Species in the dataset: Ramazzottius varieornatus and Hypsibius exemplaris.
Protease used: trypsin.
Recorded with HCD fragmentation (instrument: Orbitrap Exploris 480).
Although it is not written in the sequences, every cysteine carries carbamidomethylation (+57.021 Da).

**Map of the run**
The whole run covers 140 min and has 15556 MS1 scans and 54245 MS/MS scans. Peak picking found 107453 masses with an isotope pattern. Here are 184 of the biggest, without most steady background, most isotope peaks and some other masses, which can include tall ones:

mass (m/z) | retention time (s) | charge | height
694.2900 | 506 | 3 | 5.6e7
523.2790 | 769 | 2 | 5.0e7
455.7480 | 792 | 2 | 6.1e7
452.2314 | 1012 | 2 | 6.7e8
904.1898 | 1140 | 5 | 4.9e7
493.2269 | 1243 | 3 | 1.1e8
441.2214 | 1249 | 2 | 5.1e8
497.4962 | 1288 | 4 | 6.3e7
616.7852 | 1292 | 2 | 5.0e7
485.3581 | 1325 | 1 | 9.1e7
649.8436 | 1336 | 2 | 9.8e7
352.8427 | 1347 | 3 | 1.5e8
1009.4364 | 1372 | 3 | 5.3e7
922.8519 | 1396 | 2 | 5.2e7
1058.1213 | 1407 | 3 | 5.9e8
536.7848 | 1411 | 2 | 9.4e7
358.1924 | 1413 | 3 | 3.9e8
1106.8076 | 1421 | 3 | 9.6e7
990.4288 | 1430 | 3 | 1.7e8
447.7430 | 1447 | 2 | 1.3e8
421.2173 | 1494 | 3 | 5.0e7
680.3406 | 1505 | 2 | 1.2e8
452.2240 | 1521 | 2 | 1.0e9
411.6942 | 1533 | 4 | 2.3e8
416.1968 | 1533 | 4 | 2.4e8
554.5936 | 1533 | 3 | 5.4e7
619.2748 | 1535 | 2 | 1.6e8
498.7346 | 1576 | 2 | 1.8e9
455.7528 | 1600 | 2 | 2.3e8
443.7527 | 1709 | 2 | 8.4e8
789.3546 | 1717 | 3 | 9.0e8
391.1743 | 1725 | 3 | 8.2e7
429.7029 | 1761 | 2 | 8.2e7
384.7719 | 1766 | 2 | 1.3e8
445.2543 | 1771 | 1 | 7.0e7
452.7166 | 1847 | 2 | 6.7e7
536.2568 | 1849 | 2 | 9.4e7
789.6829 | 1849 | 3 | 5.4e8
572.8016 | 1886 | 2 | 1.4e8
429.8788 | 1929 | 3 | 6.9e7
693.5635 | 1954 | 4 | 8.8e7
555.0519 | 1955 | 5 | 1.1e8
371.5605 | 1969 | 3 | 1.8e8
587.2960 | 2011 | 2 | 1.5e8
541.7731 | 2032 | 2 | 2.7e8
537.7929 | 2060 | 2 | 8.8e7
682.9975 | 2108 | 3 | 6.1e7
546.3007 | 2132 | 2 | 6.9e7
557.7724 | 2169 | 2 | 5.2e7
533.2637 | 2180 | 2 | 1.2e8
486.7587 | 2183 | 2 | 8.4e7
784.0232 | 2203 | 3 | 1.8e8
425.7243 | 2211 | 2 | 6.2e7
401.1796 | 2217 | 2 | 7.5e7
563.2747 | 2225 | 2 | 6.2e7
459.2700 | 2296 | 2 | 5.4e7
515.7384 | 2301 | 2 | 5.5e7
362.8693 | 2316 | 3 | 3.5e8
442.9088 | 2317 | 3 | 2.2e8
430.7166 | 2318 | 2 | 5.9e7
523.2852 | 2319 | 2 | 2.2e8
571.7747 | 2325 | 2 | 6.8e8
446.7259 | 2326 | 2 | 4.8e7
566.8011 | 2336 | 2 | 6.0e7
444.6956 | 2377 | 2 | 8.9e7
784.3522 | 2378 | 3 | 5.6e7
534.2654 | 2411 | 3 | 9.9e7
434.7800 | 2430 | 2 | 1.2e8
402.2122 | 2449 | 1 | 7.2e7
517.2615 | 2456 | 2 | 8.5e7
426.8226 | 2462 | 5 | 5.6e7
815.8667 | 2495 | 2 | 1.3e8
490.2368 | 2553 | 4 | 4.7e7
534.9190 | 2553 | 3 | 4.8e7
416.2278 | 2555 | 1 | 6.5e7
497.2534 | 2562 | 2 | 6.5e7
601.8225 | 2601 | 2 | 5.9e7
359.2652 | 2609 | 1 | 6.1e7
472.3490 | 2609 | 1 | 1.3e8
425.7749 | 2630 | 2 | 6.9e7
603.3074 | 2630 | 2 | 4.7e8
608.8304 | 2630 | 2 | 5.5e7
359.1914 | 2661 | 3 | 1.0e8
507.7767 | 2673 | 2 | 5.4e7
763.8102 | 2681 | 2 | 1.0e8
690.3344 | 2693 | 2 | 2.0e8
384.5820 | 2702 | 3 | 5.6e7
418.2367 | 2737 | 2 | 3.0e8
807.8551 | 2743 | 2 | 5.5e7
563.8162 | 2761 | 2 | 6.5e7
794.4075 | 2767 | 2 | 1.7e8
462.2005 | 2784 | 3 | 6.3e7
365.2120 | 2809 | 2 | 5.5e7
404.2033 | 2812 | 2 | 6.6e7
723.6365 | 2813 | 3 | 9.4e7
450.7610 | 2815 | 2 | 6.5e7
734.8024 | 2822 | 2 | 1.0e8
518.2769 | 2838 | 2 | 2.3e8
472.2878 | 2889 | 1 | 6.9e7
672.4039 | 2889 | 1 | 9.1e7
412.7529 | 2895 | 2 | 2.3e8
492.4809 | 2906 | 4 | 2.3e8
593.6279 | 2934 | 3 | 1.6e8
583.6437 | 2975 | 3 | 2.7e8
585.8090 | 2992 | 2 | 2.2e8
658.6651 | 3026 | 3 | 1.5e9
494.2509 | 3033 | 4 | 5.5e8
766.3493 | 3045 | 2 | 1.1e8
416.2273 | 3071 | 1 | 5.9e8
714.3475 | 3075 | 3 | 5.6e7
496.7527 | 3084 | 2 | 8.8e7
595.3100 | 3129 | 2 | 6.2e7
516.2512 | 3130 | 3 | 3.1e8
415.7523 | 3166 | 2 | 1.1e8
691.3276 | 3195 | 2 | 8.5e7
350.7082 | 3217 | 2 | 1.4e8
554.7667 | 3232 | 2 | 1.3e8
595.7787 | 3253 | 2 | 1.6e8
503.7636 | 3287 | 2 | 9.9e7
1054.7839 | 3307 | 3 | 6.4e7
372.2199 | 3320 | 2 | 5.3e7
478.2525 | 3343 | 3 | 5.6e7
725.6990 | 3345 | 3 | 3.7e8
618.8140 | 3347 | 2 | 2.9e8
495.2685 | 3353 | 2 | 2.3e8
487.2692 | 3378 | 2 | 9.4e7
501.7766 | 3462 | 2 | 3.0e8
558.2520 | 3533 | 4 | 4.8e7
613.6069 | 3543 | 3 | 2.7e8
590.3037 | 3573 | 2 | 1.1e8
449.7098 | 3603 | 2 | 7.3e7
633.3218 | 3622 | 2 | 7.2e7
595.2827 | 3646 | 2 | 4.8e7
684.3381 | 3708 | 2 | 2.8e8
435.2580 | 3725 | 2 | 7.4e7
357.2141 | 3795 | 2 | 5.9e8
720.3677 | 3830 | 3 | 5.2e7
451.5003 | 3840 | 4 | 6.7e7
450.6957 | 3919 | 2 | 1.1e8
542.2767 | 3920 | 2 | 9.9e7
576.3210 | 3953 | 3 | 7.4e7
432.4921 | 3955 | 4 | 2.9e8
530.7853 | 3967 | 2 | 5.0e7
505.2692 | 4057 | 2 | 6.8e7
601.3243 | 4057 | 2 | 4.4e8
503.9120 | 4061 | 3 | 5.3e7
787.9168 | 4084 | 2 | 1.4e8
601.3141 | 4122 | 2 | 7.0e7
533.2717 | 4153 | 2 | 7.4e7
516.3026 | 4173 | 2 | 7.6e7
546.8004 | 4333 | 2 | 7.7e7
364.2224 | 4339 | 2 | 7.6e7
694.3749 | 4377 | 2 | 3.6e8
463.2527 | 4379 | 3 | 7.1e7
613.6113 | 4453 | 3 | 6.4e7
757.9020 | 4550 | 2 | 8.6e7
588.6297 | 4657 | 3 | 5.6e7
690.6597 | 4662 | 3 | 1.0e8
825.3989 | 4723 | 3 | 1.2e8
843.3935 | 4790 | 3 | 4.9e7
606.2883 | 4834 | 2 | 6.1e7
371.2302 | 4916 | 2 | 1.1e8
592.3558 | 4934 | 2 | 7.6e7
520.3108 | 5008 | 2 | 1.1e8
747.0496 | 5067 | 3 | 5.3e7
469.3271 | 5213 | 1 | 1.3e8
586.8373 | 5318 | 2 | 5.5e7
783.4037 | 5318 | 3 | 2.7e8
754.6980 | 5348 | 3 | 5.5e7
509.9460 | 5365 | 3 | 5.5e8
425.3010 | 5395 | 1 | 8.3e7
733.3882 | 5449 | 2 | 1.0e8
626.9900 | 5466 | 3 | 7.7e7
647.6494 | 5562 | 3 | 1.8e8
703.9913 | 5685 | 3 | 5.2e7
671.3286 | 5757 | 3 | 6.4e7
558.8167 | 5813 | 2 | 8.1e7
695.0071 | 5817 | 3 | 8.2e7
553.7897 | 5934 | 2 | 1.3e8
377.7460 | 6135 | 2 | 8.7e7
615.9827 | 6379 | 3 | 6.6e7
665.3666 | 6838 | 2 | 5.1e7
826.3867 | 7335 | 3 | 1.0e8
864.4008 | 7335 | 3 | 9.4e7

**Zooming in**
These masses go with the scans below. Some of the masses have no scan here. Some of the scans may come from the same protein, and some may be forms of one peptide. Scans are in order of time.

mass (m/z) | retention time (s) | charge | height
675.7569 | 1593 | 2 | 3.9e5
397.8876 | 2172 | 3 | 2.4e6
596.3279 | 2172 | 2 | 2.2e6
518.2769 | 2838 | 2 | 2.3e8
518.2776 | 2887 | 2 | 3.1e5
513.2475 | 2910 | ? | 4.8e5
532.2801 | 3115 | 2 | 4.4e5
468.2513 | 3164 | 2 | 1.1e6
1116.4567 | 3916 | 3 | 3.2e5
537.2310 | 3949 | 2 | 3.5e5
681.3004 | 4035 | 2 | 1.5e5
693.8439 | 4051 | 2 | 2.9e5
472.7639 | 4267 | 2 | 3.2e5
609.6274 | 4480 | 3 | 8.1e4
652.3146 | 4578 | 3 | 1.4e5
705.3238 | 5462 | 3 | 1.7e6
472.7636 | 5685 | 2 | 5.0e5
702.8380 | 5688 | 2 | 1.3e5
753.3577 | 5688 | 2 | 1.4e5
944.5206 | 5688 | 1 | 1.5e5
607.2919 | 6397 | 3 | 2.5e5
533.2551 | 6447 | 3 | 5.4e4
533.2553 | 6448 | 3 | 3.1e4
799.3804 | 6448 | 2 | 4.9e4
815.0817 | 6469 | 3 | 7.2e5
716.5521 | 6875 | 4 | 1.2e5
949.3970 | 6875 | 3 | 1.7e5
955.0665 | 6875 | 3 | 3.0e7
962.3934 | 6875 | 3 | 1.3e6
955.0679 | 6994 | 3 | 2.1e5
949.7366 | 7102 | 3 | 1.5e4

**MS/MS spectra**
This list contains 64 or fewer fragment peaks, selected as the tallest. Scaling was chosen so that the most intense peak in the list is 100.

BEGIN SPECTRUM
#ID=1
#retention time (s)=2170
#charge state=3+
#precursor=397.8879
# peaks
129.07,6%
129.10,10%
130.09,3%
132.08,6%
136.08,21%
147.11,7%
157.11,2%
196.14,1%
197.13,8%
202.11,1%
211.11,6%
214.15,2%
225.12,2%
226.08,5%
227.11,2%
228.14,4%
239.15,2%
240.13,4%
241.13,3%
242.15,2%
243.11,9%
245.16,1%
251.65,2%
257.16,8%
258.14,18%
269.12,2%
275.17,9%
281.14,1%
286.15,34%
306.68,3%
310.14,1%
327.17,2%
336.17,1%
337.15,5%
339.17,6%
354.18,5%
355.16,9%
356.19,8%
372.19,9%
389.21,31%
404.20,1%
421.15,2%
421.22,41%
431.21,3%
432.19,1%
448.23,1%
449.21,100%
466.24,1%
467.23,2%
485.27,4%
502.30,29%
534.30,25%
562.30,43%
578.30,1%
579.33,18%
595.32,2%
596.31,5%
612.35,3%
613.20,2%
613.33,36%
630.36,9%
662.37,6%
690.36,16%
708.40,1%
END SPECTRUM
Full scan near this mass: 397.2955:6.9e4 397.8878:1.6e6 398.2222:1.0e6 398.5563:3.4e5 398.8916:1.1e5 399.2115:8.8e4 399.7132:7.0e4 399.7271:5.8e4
Call: REYLQINQK - 0.99
Identified fragments:
- y1, 147.11
- y2, 275.17
- y3, 389.21
- y4, 502.30
- y4^2+, 251.65
- y5, 630.36
- b2, 286.15
- b3, 449.21
- b4, 562.30
- b5, 690.36
- y1-H2O, 129.10
- y1-NH3, 130.09
- y2-H2O, 257.16
- y2-NH3, 258.14
- y3-NH3, 372.19
- y4-NH3, 485.27
- y5-NH3, 613.33
- b2-NH3, 269.12
- b3-H2O, 431.21
- b3-NH3, 432.19
- a3, 421.22
- a4, 534.30
- internal-LQ-CO, 214.15
- internal-IN, 228.14
- internal-LQ, 242.15
- internal-NQ, 243.11
- internal-QIN, 356.19
- imm. Y, 136.08

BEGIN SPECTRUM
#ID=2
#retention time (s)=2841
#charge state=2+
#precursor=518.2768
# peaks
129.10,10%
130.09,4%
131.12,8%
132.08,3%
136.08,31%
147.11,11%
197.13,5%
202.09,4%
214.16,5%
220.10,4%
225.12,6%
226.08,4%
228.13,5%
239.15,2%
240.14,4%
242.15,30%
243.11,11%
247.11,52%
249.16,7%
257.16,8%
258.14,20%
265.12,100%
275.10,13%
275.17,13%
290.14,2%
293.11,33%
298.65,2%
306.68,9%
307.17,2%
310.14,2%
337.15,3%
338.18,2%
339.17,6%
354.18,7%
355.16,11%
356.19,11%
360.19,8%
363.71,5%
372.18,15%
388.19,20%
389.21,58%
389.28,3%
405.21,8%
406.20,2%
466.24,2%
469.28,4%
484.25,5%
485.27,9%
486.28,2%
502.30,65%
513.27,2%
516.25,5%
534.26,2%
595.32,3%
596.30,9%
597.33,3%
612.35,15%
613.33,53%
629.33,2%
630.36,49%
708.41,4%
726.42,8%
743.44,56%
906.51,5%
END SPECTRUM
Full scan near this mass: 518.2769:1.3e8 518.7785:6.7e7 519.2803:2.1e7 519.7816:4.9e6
Relative to scan 1, the neutral mass is about 156.10 Da lighter. Shared peaks include that scan's y1, y2, y3, y4 and y5. Moved by the same mass: that scan's b3 to 293.11 (b2 here), b4 to 406.20 (b3 here), b5 to 534.26 (b4 here).
Call: EYLQINQK - 0.99
Identified fragments:
- y1, 147.11
- y2, 275.17
- y3, 389.21
- y4, 502.30
- y5, 630.36
- y6, 743.44
- y7, 906.51
- b2, 293.11
- b3, 406.20
- b4, 534.26
- y1-H2O, 129.10
- y1-NH3, 130.09
- y2-H2O, 257.16
- y2-NH3, 258.14
- y4-NH3, 485.27
- y5-NH3, 613.33
- y5-NH3^2+, 307.17
- y6-NH3, 726.42
- y6-NH3^2+, 363.71
- b2-H2O, 275.10
- b3-H2O, 388.19
- b4-H2O, 516.25
- b5-H2O, 629.33
- a2, 265.12
- internal-LQ-CO, 214.16
- internal-IN, 228.13
- internal-LQ, 242.15
- internal-NQ, 243.11
- internal-QIN, 356.19
- internal-YLQ, 405.21
- internal-LQIN, 469.28
- internal-QINQ, 484.25
- imm. Y, 136.08

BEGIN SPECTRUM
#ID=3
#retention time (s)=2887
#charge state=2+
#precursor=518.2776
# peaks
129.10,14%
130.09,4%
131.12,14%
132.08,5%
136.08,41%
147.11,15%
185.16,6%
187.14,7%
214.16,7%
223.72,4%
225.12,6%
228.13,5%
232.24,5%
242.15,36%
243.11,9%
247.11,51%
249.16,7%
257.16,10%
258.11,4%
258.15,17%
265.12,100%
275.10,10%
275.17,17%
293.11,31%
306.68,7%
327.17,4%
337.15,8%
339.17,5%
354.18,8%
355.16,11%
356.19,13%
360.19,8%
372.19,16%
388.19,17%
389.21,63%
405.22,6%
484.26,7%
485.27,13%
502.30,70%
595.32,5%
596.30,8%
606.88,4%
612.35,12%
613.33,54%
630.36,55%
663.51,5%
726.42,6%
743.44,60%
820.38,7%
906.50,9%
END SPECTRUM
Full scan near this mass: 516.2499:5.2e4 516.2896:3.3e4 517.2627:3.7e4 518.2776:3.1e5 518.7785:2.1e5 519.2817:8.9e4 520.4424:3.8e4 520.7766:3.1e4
Same precursor as scan 2. Shared peaks include scan 2's b2, y1, y2, y3, y4, y5, y6 and y7.
Call: EYLQINQK - 0.99
Identified fragments:
- y1, 147.11
- y2, 275.17
- y3, 389.21
- y4, 502.30
- y5, 630.36
- y6, 743.44
- y7, 906.50
- b2, 293.11
- y1-H2O, 129.10
- y1-NH3, 130.09
- y2-H2O, 257.16
- y2-NH3, 258.15
- y3-NH3, 372.19
- y4-NH3, 485.27
- y5-NH3, 613.33
- y6-NH3, 726.42
- b2-H2O, 275.10
- b3-H2O, 388.19
- a2, 265.12
- internal-LQ-CO, 214.16
- internal-IN, 228.13
- internal-LQ, 242.15
- internal-NQ, 243.11
- internal-QIN, 356.19
- internal-YLQ, 405.22
- imm. Y, 136.08

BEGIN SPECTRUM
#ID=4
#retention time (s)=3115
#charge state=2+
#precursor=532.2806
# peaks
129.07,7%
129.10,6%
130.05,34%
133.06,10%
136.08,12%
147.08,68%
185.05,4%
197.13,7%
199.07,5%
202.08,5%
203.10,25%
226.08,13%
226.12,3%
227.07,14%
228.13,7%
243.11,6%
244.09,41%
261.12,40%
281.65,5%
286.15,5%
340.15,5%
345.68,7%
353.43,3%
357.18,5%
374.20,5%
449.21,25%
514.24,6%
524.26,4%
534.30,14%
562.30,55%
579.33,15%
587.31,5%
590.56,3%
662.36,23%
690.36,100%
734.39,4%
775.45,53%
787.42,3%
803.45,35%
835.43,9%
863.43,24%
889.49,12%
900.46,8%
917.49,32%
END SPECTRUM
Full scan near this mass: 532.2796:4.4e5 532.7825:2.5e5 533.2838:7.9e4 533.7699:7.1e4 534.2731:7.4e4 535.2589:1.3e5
Compared with scan 1, the neutral mass is about 128.10 Da lighter. Shared peaks include that scan's b2, b3, b4 and b5. Moved by the same mass: scan 1's y2 to 147.08 (y1 here), y3 to 261.12 (y2 here), y4 to 374.20 (y3 here).
Call: REYLQINQ - 0.99
Identified fragments:
- y1, 147.08
- y2, 261.12
- y3, 374.20
- b2, 286.15
- b3, 449.21
- b4, 562.30
- b4^2+, 281.65
- b5, 690.36
- b5^2+, 345.68
- b6, 803.45
- b7, 917.49
- y1-H2O, 129.07
- y1-NH3, 130.05
- y2-H2O, 243.11
- y2-NH3, 244.09
- y3-NH3, 357.18
- b7-NH3, 900.46
- a4, 534.30
- a5, 662.36
- a6, 775.45
- a7, 889.49
- internal-IN, 228.13
- imm. Y, 136.08

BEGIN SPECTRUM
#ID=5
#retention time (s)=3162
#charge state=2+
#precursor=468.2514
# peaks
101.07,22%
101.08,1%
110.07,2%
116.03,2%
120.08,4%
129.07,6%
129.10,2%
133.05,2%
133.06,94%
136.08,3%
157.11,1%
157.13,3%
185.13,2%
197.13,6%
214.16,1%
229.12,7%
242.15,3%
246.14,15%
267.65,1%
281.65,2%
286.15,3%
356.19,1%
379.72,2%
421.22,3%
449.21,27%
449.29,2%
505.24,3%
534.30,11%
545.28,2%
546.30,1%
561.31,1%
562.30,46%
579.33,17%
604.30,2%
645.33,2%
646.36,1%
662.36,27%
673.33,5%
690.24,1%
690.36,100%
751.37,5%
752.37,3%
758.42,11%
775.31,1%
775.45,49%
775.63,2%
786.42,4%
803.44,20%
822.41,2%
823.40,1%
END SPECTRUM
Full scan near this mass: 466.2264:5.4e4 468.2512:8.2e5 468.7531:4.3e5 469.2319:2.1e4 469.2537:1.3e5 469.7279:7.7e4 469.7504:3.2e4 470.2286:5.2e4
Against scan 4, the neutral mass is about 128.06 Da lighter. Recurring here: that scan's b2, b3, b4, b4^2+, b5 and b6. Shifted by that mass: that scan's y2 to 133.06 (y1 here), y3 to 246.14 (y2 here).
Call: REYLQIN - 0.98
Identified fragments:
- y1, 133.06
- y2, 246.14
- b2, 286.15
- b3, 449.21
- b4, 562.30
- b4^2+, 281.65
- b5, 690.36
- b6, 803.44
- y1-NH3, 116.03
- y2-NH3, 229.12
- y3-H2O, 356.19
- b4-NH3, 545.28
- b5-NH3, 673.33
- b6-NH3, 786.42
- a3, 421.22
- a4, 534.30
- a5, 662.36
- a6, 775.45
- internal-LQ-CO, 214.16
- internal-LQ, 242.15
- imm. Q, 101.07
- imm. Y, 136.08

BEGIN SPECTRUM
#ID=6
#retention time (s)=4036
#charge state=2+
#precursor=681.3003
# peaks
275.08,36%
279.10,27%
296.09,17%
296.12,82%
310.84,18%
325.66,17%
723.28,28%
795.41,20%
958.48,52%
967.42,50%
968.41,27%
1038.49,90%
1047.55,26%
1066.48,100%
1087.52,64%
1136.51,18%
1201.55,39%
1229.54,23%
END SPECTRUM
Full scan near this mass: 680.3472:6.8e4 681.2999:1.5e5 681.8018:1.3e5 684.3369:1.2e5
Call: NCEYRPFVYN - 0.99
Identified fragments:
- y2, 296.12
- y6, 795.41
- y7, 958.48
- y8, 1087.52
- b2, 275.08
- b5, 723.28
- b7, 967.42
- b8, 1066.48
- b9, 1229.54
- y2-NH3, 279.10
- a8, 1038.49
- a9, 1201.55

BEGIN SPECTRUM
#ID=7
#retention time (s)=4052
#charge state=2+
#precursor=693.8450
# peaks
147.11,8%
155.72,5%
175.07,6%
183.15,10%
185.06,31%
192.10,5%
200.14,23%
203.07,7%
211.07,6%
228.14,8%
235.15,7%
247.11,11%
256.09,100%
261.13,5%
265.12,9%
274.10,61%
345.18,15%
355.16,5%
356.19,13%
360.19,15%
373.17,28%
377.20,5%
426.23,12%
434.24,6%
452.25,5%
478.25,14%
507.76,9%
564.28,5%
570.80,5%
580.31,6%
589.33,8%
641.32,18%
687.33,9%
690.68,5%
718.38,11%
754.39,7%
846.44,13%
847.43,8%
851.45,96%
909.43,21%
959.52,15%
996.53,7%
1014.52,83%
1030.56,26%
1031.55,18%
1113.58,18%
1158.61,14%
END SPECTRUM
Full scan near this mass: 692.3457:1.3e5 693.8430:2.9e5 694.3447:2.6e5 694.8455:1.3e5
Call: DSAVYPIYTTEK - 0.99
Identified fragments:
- y1, 147.11
- y3, 377.20
- y4, 478.25
- y5, 641.32
- y6, 754.39
- y7, 851.45
- y7^2+, 426.23
- y8, 1014.52
- y8^2+, 507.76
- y9, 1113.58
- b2, 203.07
- b3, 274.10
- b4, 373.17
- b8, 909.43
- b2-H2O, 185.06
- b3-H2O, 256.09
- b4-H2O, 355.16
- a2, 175.07
- a4, 345.18
- internal-YT-H2O, 247.11
- internal-YP, 261.13
- internal-YT, 265.12
- internal-VYP, 360.19

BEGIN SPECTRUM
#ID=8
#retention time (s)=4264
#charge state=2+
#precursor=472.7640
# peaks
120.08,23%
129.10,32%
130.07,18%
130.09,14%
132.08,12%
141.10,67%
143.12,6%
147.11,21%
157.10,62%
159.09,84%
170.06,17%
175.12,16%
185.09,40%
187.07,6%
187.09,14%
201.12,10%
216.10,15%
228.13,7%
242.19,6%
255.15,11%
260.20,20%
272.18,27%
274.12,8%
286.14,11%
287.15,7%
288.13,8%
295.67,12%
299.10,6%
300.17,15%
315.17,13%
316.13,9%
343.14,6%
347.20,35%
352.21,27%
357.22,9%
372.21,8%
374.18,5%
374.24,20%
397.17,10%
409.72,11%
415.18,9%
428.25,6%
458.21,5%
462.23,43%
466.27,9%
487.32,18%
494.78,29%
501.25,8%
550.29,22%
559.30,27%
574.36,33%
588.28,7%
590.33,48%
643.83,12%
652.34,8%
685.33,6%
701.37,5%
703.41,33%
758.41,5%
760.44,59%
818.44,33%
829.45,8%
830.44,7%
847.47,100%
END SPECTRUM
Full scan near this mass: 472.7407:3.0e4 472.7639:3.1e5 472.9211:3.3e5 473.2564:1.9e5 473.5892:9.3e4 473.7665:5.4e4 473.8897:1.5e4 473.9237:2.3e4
Call: PSWSINIK - 0.99
Identified fragments:
- y1, 147.11
- y2, 260.20
- y3, 374.24
- y4, 487.32
- y5, 574.36
- y6, 760.44
- y7, 847.47
- b2, 185.09
- b4, 458.21
- b6, 685.33
- y1-H2O, 129.10
- y1-NH3, 130.09
- y2-H2O, 242.19
- y3-NH3, 357.22
- y6-NH3^2+, 372.21
- y7-H2O, 829.45
- y7-NH3, 830.44
- a2, 157.10
- internal-SIN, 315.17
- internal-SINI, 428.25
- internal-WSIN, 501.25
- imm. W, 159.09

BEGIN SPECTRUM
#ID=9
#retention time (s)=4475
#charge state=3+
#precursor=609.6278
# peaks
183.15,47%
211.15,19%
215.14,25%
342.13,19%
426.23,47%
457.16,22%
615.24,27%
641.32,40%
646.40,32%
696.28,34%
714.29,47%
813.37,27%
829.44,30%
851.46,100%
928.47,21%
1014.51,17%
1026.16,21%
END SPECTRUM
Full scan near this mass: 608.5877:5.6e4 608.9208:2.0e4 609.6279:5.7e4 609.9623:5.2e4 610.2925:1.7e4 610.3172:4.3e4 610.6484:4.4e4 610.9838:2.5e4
Against scan 7, this peptide measures about 440.19 Da heavier. Recurring here: that scan's y5, y7, y7^2+ and y8. Moved by the same mass: scan 7's b3 to 714.29 (b7 here), b4 to 813.37 (b8 here).
Call: VPDEDSAVYPIYTTEK - 0.90
Identified fragments:
- y5, 641.32
- y7, 851.46
- y7^2+, 426.23
- y8, 1014.51
- b7, 714.29
- b8, 813.37
- b7-H2O, 696.28
- internal-PI-CO, 183.15
- internal-PI, 211.15
- internal-PDED, 457.16

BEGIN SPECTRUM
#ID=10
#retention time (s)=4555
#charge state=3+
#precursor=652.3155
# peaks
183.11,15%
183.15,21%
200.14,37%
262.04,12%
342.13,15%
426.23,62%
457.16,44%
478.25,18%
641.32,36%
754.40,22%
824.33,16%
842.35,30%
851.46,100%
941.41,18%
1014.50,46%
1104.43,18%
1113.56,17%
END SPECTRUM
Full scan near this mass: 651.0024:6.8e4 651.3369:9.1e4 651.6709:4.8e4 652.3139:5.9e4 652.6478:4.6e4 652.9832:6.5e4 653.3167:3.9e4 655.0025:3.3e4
Compared with scan 9, this peptide measures about 128.06 Da heavier. Shared peaks include that scan's y5, y7, y7^2+ and y8. Moved by the same mass: that scan's b7 to 842.35 (b8 here).
Call: QVPDEDSAVYPIYTTEK - 0.90
Identified fragments:
- y4, 478.25
- y5, 641.32
- y6, 754.40
- y7, 851.46
- y7^2+, 426.23
- y8, 1014.50
- b8, 842.35
- b9, 941.41
- b8-H2O, 824.33
- a2, 200.14
- internal-PDE, 342.13
- internal-PDED, 457.16

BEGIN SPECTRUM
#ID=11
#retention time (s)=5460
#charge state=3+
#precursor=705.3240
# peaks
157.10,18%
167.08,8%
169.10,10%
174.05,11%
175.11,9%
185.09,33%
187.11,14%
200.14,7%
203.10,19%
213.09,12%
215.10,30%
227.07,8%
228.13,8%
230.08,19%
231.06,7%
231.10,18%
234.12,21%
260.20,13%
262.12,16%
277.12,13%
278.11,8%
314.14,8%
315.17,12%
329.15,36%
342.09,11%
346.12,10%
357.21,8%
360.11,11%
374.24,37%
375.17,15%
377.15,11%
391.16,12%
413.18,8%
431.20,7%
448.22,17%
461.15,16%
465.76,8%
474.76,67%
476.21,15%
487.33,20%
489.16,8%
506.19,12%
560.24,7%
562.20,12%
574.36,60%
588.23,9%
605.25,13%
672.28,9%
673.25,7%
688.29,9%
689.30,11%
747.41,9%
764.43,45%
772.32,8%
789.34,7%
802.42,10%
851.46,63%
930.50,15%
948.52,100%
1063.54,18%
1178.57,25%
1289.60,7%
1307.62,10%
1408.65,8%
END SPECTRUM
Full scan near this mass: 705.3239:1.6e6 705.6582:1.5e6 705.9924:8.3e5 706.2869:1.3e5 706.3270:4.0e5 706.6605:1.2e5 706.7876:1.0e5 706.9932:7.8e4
Against scan 8, this peptide measures about 1169.44 Da heavier. Shared peaks include that scan's y2, y3, y4 and y5.
Call: VDNFETTEDDPSW[Trp->Kynurenin]SINIK - 0.90
Identified fragments:
- y2, 260.20
- y3, 374.24
- y4, 487.33
- y5, 574.36
- y6, 764.43
- y7, 851.46
- y8, 948.52
- y8^2+, 474.76
- y9, 1063.54
- y10, 1178.57
- y11, 1307.62
- y12, 1408.65
- b2, 215.10
- b3, 329.15
- b4, 476.21
- b5, 605.25
- y3-NH3, 357.21
- y6-NH3, 747.41
- y8-H2O, 930.50
- y8-H2O^2+, 465.76
- y11-H2O, 1289.60
- b5-NH3, 588.23
- b6-H2O, 688.29
- b7-H2O, 789.34
- a2, 187.11
- a4, 448.22
- internal-PS-CO, 157.10
- internal-PS-H2O, 167.08
- internal-TT-CO, 175.11
- internal-PS, 185.09
- internal-IN-CO, 200.14
- internal-TT, 203.10
- internal-DP, 213.09
- internal-IN, 228.13
- internal-DN, 230.08
- internal-DD, 231.06
- internal-ET, 231.10
- internal-NF-CO, 234.12
- internal-NF, 262.12
- internal-FE, 277.12
- internal-SW[Trp->Kynurenin], 278.11
- internal-SIN, 315.17
- internal-EDD-H2O, 342.09
- internal-TED, 346.12
- internal-EDD, 360.11
- internal-PSW[Trp->Kynurenin], 375.17
- internal-DNF, 377.15
- internal-NFE, 391.16
- internal-TEDD, 461.15
- internal-DNFE, 506.19

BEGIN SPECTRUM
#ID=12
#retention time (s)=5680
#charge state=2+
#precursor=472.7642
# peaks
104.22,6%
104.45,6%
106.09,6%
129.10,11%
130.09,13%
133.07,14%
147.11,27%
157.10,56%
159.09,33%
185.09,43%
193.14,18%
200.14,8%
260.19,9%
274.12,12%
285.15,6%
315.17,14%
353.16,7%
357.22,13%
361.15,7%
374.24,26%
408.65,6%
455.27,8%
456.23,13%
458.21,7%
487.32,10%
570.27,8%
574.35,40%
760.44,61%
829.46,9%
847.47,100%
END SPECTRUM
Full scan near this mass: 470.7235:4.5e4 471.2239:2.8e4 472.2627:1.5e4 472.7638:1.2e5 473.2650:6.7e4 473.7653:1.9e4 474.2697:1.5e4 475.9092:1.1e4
Same precursor as scan 8, but 24 min later. Recurring here: that scan's b2, y1, y2, y3, y4, y5, y6 and y7.
Call: PSWSINIK - 0.99
Identified fragments:
- y1, 147.11
- y2, 260.19
- y3, 374.24
- y4, 487.32
- y5, 574.35
- y6, 760.44
- y7, 847.47
- b2, 185.09
- y1-H2O, 129.10
- y1-NH3, 130.09
- y3-NH3, 357.22
- y7-H2O, 829.46
- b3-H2O, 353.16
- a2, 157.10
- internal-SW, 274.12
- internal-SIN, 315.17
- internal-SWS, 361.15
- imm. W, 159.09

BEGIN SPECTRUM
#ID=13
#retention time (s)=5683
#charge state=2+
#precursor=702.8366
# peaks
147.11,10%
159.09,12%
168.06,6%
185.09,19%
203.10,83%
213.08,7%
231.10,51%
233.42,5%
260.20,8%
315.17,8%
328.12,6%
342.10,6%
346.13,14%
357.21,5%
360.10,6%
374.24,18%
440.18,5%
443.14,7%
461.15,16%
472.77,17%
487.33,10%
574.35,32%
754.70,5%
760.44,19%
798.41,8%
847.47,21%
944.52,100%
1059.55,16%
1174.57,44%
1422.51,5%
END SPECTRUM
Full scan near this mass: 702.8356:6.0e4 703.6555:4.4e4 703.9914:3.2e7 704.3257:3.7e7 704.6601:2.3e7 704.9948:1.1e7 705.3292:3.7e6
Compared with scan 12, the neutral mass is about 460.14 Da heavier. Recurring here: scan 12's y1, y2, y3, y4, y5, y6 and y7.
Call: TEDDPSWSINIK - 0.99
Identified fragments:
- y1, 147.11
- y2, 260.20
- y3, 374.24
- y4, 487.33
- y5, 574.35
- y6, 760.44
- y7, 847.47
- y8, 944.52
- y8^2+, 472.77
- y9, 1059.55
- y10, 1174.57
- b2, 231.10
- b3, 346.13
- b4, 461.15
- y3-NH3, 357.21
- b2-H2O, 213.08
- b3-H2O, 328.12
- b4-H2O, 443.14
- a2, 203.10
- internal-PS, 185.09
- internal-SIN, 315.17
- internal-EDD-H2O, 342.10
- internal-EDD, 360.10
- imm. W, 159.09

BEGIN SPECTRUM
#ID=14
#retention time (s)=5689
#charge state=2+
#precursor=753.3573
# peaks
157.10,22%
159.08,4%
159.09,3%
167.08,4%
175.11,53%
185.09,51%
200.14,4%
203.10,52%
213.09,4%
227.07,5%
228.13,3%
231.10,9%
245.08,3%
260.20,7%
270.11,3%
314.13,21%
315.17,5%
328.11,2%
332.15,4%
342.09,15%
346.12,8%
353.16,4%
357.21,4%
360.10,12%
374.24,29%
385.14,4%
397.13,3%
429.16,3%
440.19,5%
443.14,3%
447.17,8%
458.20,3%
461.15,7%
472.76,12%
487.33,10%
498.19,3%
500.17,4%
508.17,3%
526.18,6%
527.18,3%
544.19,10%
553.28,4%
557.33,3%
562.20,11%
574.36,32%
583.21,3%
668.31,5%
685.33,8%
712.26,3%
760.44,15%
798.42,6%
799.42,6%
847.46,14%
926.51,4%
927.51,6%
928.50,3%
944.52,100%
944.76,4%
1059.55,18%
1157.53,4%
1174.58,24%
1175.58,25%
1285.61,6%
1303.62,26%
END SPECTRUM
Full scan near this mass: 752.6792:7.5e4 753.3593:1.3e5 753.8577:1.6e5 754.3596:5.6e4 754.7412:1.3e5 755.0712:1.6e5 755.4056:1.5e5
Compared with scan 13, the neutral mass is about 101.04 Da heavier. The two peak together, so the shorter may have broken off the longer in the ion source. Recurring here: that scan's y4, y5, y6, y7, y8, y8^2+, y9 and y10. Moved by the same mass: that scan's b2 to 332.15 (b3 here), b3 to 447.17 (b4 here), b4 to 562.20 (b5 here).
Call: TTEDDPSWSINIK - 0.99
Identified fragments:
- y2, 260.20
- y3, 374.24
- y4, 487.33
- y5, 574.36
- y6, 760.44
- y7, 847.46
- y8, 944.52
- y8^2+, 472.76
- y9, 1059.55
- y10, 1174.58
- y11, 1303.62
- b2, 203.10
- b3, 332.15
- b4, 447.17
- b5, 562.20
- y3-NH3, 357.21
- y5-NH3, 557.33
- y8-H2O, 926.51
- y11-H2O, 1285.61
- b2-H2O, 185.09
- b3-H2O, 314.13
- b4-H2O, 429.16
- b5-H2O, 544.19
- a2, 175.11
- internal-IN-CO, 200.14
- internal-DP, 213.09
- internal-ED-H2O, 227.07
- internal-IN, 228.13
- internal-TE, 231.10
- internal-ED, 245.08
- internal-SIN, 315.17
- internal-DDP, 328.11
- internal-EDD-H2O, 342.09
- internal-TED, 346.12
- internal-EDD, 360.10
- internal-PSWS, 458.20
- internal-TEDD, 461.15
- internal-PSWSIN, 685.33
- imm. W, 159.09
- y10 isotope, 1175.58

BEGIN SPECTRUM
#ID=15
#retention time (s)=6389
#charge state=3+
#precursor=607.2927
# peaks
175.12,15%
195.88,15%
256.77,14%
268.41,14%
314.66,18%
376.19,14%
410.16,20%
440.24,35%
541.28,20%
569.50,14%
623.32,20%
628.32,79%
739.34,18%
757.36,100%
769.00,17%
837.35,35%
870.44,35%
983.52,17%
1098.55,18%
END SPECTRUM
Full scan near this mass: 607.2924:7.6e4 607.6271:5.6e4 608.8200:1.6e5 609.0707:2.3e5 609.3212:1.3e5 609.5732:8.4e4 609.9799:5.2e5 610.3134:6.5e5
Call: NPTDFFDLLESTGHAR - 0.99
Identified fragments:
- y1, 175.12
- y4, 440.24
- y5, 541.28
- y6, 628.32
- y6^2+, 314.66
- y7, 757.36
- y8, 870.44
- y9, 983.52
- y10, 1098.55
- y11^2+, 623.32
- b7, 837.35
- y7-H2O, 739.34
- b4-H2O, 410.16
- internal-FDL, 376.19

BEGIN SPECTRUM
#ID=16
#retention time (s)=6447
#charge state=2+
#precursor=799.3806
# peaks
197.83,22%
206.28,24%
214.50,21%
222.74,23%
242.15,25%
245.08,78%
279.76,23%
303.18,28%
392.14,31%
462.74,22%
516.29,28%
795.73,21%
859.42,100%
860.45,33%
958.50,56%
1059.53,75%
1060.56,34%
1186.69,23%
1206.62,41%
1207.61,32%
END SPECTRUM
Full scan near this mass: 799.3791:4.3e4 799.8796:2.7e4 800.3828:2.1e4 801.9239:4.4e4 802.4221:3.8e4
Call: DEFFTVVEDNVAGR - 0.99
Identified fragments:
- y3, 303.18
- y5, 516.29
- y8, 859.42
- y9, 958.50
- y10, 1059.53
- y11, 1206.62
- b2, 245.08
- b3, 392.14

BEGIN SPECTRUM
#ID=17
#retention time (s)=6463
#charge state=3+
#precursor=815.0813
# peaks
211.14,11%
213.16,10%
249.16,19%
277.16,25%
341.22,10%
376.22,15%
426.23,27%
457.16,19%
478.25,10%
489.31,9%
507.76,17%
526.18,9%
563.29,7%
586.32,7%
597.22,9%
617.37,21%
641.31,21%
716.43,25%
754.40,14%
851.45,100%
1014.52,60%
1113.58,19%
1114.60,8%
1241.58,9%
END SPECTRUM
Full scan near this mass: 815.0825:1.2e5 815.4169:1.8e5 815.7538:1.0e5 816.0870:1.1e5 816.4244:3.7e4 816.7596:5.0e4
Against scan 10, the neutral mass is about 488.30 Da heavier. Recurring here: that scan's y4, y5, y6, y7, y7^2+ and y8.
Call: YIVLQVPDEDSAVYPIYTTEK - 0.99
Identified fragments:
- y4, 478.25
- y5, 641.31
- y6, 754.40
- y7, 851.45
- y7^2+, 426.23
- y8, 1014.52
- y8^2+, 507.76
- y9, 1113.58
- b2, 277.16
- b3, 376.22
- b4, 489.31
- b5, 617.37
- b6, 716.43
- a2, 249.16
- internal-PI, 211.14
- internal-IV, 213.16
- internal-VLQ, 341.22
- internal-PDED, 457.16

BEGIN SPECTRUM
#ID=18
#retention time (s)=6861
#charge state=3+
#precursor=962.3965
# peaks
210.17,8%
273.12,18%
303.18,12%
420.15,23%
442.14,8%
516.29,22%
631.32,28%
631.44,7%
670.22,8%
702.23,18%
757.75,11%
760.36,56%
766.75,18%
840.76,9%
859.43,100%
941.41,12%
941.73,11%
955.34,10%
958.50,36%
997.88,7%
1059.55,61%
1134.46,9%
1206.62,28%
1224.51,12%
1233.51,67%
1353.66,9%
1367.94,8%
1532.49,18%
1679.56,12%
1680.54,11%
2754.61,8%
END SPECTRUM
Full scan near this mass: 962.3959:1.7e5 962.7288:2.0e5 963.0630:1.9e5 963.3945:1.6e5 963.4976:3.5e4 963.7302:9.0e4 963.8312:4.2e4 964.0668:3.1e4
Call: SGQM[Oxidation]PTSDDTDDDEFFTVVEDNVAGR and a sodium ion in place of a proton (+21.982 Da), position not fixed by the fragments - 0.40 or anything else - 0.60
Identified fragments:
- y3, 303.18
- y5, 516.29
- y6, 631.32
- y7, 760.36
- y8, 859.43
- y9, 958.50
- y10, 1059.55
- y11, 1206.62
- y12, 1353.66
- y20^2+, 1134.46
- y22^2+, 1233.51
- b3, 273.12
- b4, 420.15
- b14, 1532.49
- b15, 1679.56
- y22-H2O^2+, 1224.51

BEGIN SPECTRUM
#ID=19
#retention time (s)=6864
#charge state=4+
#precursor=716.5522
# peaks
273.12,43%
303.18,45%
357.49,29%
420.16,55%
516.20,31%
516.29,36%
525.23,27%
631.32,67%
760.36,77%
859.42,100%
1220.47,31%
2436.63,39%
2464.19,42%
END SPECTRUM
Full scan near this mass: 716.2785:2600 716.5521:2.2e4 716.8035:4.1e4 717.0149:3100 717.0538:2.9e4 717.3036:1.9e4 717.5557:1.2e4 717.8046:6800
Against scan 16, the neutral mass is about 1265.43 Da heavier. Recurring here: that scan's y3, y5 and y8.
Call: SGQM[Oxidation]PTSDDTDDDEFFTVVEDNVAGR - 0.90
Identified fragments:
- y3, 303.18
- y5, 516.29
- y6, 631.32
- y7, 760.36
- y8, 859.42
- b3, 273.12
- b4, 420.16

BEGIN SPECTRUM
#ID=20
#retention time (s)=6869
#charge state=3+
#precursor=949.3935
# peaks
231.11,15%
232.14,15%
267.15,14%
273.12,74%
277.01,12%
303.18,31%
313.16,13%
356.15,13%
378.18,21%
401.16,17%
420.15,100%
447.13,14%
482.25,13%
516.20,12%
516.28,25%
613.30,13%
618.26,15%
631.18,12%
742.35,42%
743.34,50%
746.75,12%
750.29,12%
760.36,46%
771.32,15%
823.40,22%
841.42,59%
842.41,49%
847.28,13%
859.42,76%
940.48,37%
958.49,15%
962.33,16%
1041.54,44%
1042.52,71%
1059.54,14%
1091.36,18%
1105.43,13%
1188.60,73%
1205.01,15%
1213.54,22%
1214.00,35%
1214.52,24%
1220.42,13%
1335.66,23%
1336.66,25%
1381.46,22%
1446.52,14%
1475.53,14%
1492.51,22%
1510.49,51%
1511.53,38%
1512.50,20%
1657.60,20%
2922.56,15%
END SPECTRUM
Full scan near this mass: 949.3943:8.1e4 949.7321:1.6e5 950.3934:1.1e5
Call: no peptide assigned

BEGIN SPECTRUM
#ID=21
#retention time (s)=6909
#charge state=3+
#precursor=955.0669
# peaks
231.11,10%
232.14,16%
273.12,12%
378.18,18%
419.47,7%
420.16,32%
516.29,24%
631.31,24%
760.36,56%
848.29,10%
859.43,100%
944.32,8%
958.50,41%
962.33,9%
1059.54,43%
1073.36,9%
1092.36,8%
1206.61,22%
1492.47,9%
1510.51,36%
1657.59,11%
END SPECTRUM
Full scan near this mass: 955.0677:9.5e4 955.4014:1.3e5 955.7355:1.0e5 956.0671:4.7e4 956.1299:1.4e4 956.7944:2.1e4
The same neutral mass as scan 19, at another charge. The peaks in common include that scan's b3, b4, y5, y6, y7 and y8.
Call: SGQM[Oxidation]PTSDDTDDDEFFTVVEDNVAGR - 0.90
Identified fragments:
- y2, 232.14
- y5, 516.29
- y6, 631.31
- y7, 760.36
- y8, 859.43
- y9, 958.50
- y10, 1059.54
- y11, 1206.61
- b3, 273.12
- b4, 420.16
- b14, 1510.51
- b15, 1657.59

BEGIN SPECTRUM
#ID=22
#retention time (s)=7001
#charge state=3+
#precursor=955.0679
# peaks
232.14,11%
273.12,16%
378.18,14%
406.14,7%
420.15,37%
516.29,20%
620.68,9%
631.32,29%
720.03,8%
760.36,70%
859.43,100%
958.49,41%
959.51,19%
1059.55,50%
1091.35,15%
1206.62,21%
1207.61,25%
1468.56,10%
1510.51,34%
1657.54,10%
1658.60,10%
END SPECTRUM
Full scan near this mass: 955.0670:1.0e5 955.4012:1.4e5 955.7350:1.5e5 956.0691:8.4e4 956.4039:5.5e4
Same neutral mass as scan 19, at another charge, but 2 min later. The peaks in common include scan 19's b3, b4, y5, y6, y7 and y8.
Call: SGQM[Oxidation]PTSDDTDDDEFFTVVEDNVAGR - 0.90
Identified fragments:
- y2, 232.14
- y5, 516.29
- y6, 631.32
- y7, 760.36
- y8, 859.43
- y9, 958.49
- y10, 1059.55
- y11, 1206.62
- b3, 273.12
- b4, 420.15
- b14, 1510.51
- y11 isotope, 1207.61

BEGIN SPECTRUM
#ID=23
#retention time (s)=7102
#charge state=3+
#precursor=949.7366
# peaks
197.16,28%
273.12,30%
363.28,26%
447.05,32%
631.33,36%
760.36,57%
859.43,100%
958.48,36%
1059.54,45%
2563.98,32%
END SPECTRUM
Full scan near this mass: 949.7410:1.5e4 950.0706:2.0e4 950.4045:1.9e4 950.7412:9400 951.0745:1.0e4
Relative to scan 21, this peptide measures about 15.99 Da lighter. The peaks in common include scan 21's b3, y6, y7, y8 and y10.
Call: SGQMPTSDDTDDDEFFTVVEDNVAGR - 0.60 or anything else - 0.40
Identified fragments:
- y6, 631.33
- y7, 760.36
- y8, 859.43
- y10, 1059.54
- b3, 273.12

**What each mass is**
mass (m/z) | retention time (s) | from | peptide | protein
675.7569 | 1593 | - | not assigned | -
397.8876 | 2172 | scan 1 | REYLQINQK | Vitellogenin (A0A1D1UL42)
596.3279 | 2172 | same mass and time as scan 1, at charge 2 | REYLQINQK | Vitellogenin (A0A1D1UL42)
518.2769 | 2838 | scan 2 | EYLQINQK | Vitellogenin (A0A1D1UL42)
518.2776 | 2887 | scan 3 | EYLQINQK | Vitellogenin (A0A1D1UL42)
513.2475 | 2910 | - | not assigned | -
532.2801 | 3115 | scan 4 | REYLQINQ | Vitellogenin (A0A1D1UL42)
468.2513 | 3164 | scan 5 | REYLQIN | Vitellogenin (A0A1D1UL42)
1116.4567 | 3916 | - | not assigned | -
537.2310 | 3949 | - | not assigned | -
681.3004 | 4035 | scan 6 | NCEYRPFVYN | Vitellogenin (A0A1D1UL42)
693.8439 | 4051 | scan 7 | DSAVYPIYTTEK | Vitellogenin (A0A1D1UL42)
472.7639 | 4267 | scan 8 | PSWSINIK | Vitellogenin (A0A1D1UL42)
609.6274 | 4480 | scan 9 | VPDEDSAVYPIYTTEK | Vitellogenin (A0A1D1UL42)
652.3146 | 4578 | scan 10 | QVPDEDSAVYPIYTTEK | Vitellogenin (A0A1D1UL42)
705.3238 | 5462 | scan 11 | VDNFETTEDDPSW[Trp->Kynurenin]SINIK | Vitellogenin (A0A1D1UL42)
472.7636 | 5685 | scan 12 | PSWSINIK | Vitellogenin (A0A1D1UL42)
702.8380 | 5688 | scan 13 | TEDDPSWSINIK | Vitellogenin (A0A1D1UL42)
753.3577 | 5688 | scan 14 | TTEDDPSWSINIK | Vitellogenin (A0A1D1UL42)
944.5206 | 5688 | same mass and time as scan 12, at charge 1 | PSWSINIK | Vitellogenin (A0A1D1UL42)
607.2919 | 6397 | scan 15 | NPTDFFDLLESTGHAR | Vitellogenin (A0A1D1UL42)
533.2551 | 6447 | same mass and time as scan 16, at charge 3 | DEFFTVVEDNVAGR | Vitellogenin (A0A1D1UL42)
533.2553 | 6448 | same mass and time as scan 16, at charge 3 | DEFFTVVEDNVAGR | Vitellogenin (A0A1D1UL42)
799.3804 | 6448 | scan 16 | DEFFTVVEDNVAGR | Vitellogenin (A0A1D1UL42)
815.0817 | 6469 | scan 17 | YIVLQVPDEDSAVYPIYTTEK | Vitellogenin (A0A1D1UL42)
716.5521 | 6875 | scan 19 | SGQM[Oxidation]PTSDDTDDDEFFTVVEDNVAGR | Vitellogenin (A0A1D1UL42)
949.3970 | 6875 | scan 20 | not assigned | -
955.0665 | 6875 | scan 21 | SGQM[Oxidation]PTSDDTDDDEFFTVVEDNVAGR | Vitellogenin (A0A1D1UL42)
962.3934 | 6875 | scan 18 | SGQM[Oxidation]PTSDDTDDDEFFTVVEDNVAGR with a sodium ion in place of a proton (+21.982 Da); the site is not settled (only a guess) | Vitellogenin (A0A1D1UL42), if the peptide is right
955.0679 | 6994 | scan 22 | SGQM[Oxidation]PTSDDTDDDEFFTVVEDNVAGR | Vitellogenin (A0A1D1UL42)
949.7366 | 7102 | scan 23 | SGQMPTSDDTDDDEFFTVVEDNVAGR (uncertain) | Vitellogenin (A0A1D1UL42), if the peptide is right

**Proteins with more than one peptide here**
- Scans 1, 2, 3, 4, 5, 6, 7, 8, 9, 10, 11, 12, 13, 14, 15, 16, 17, 19, 21 and 22: 16 peptides of Vitellogenin (RvY_01073-1, A0A1D1UL42). These scans cover residues 150-167, 190-198, 202-227, 232-252, 276-285 and 299-314 of its 1785 residues. Scans 18 and 23 may belong here too.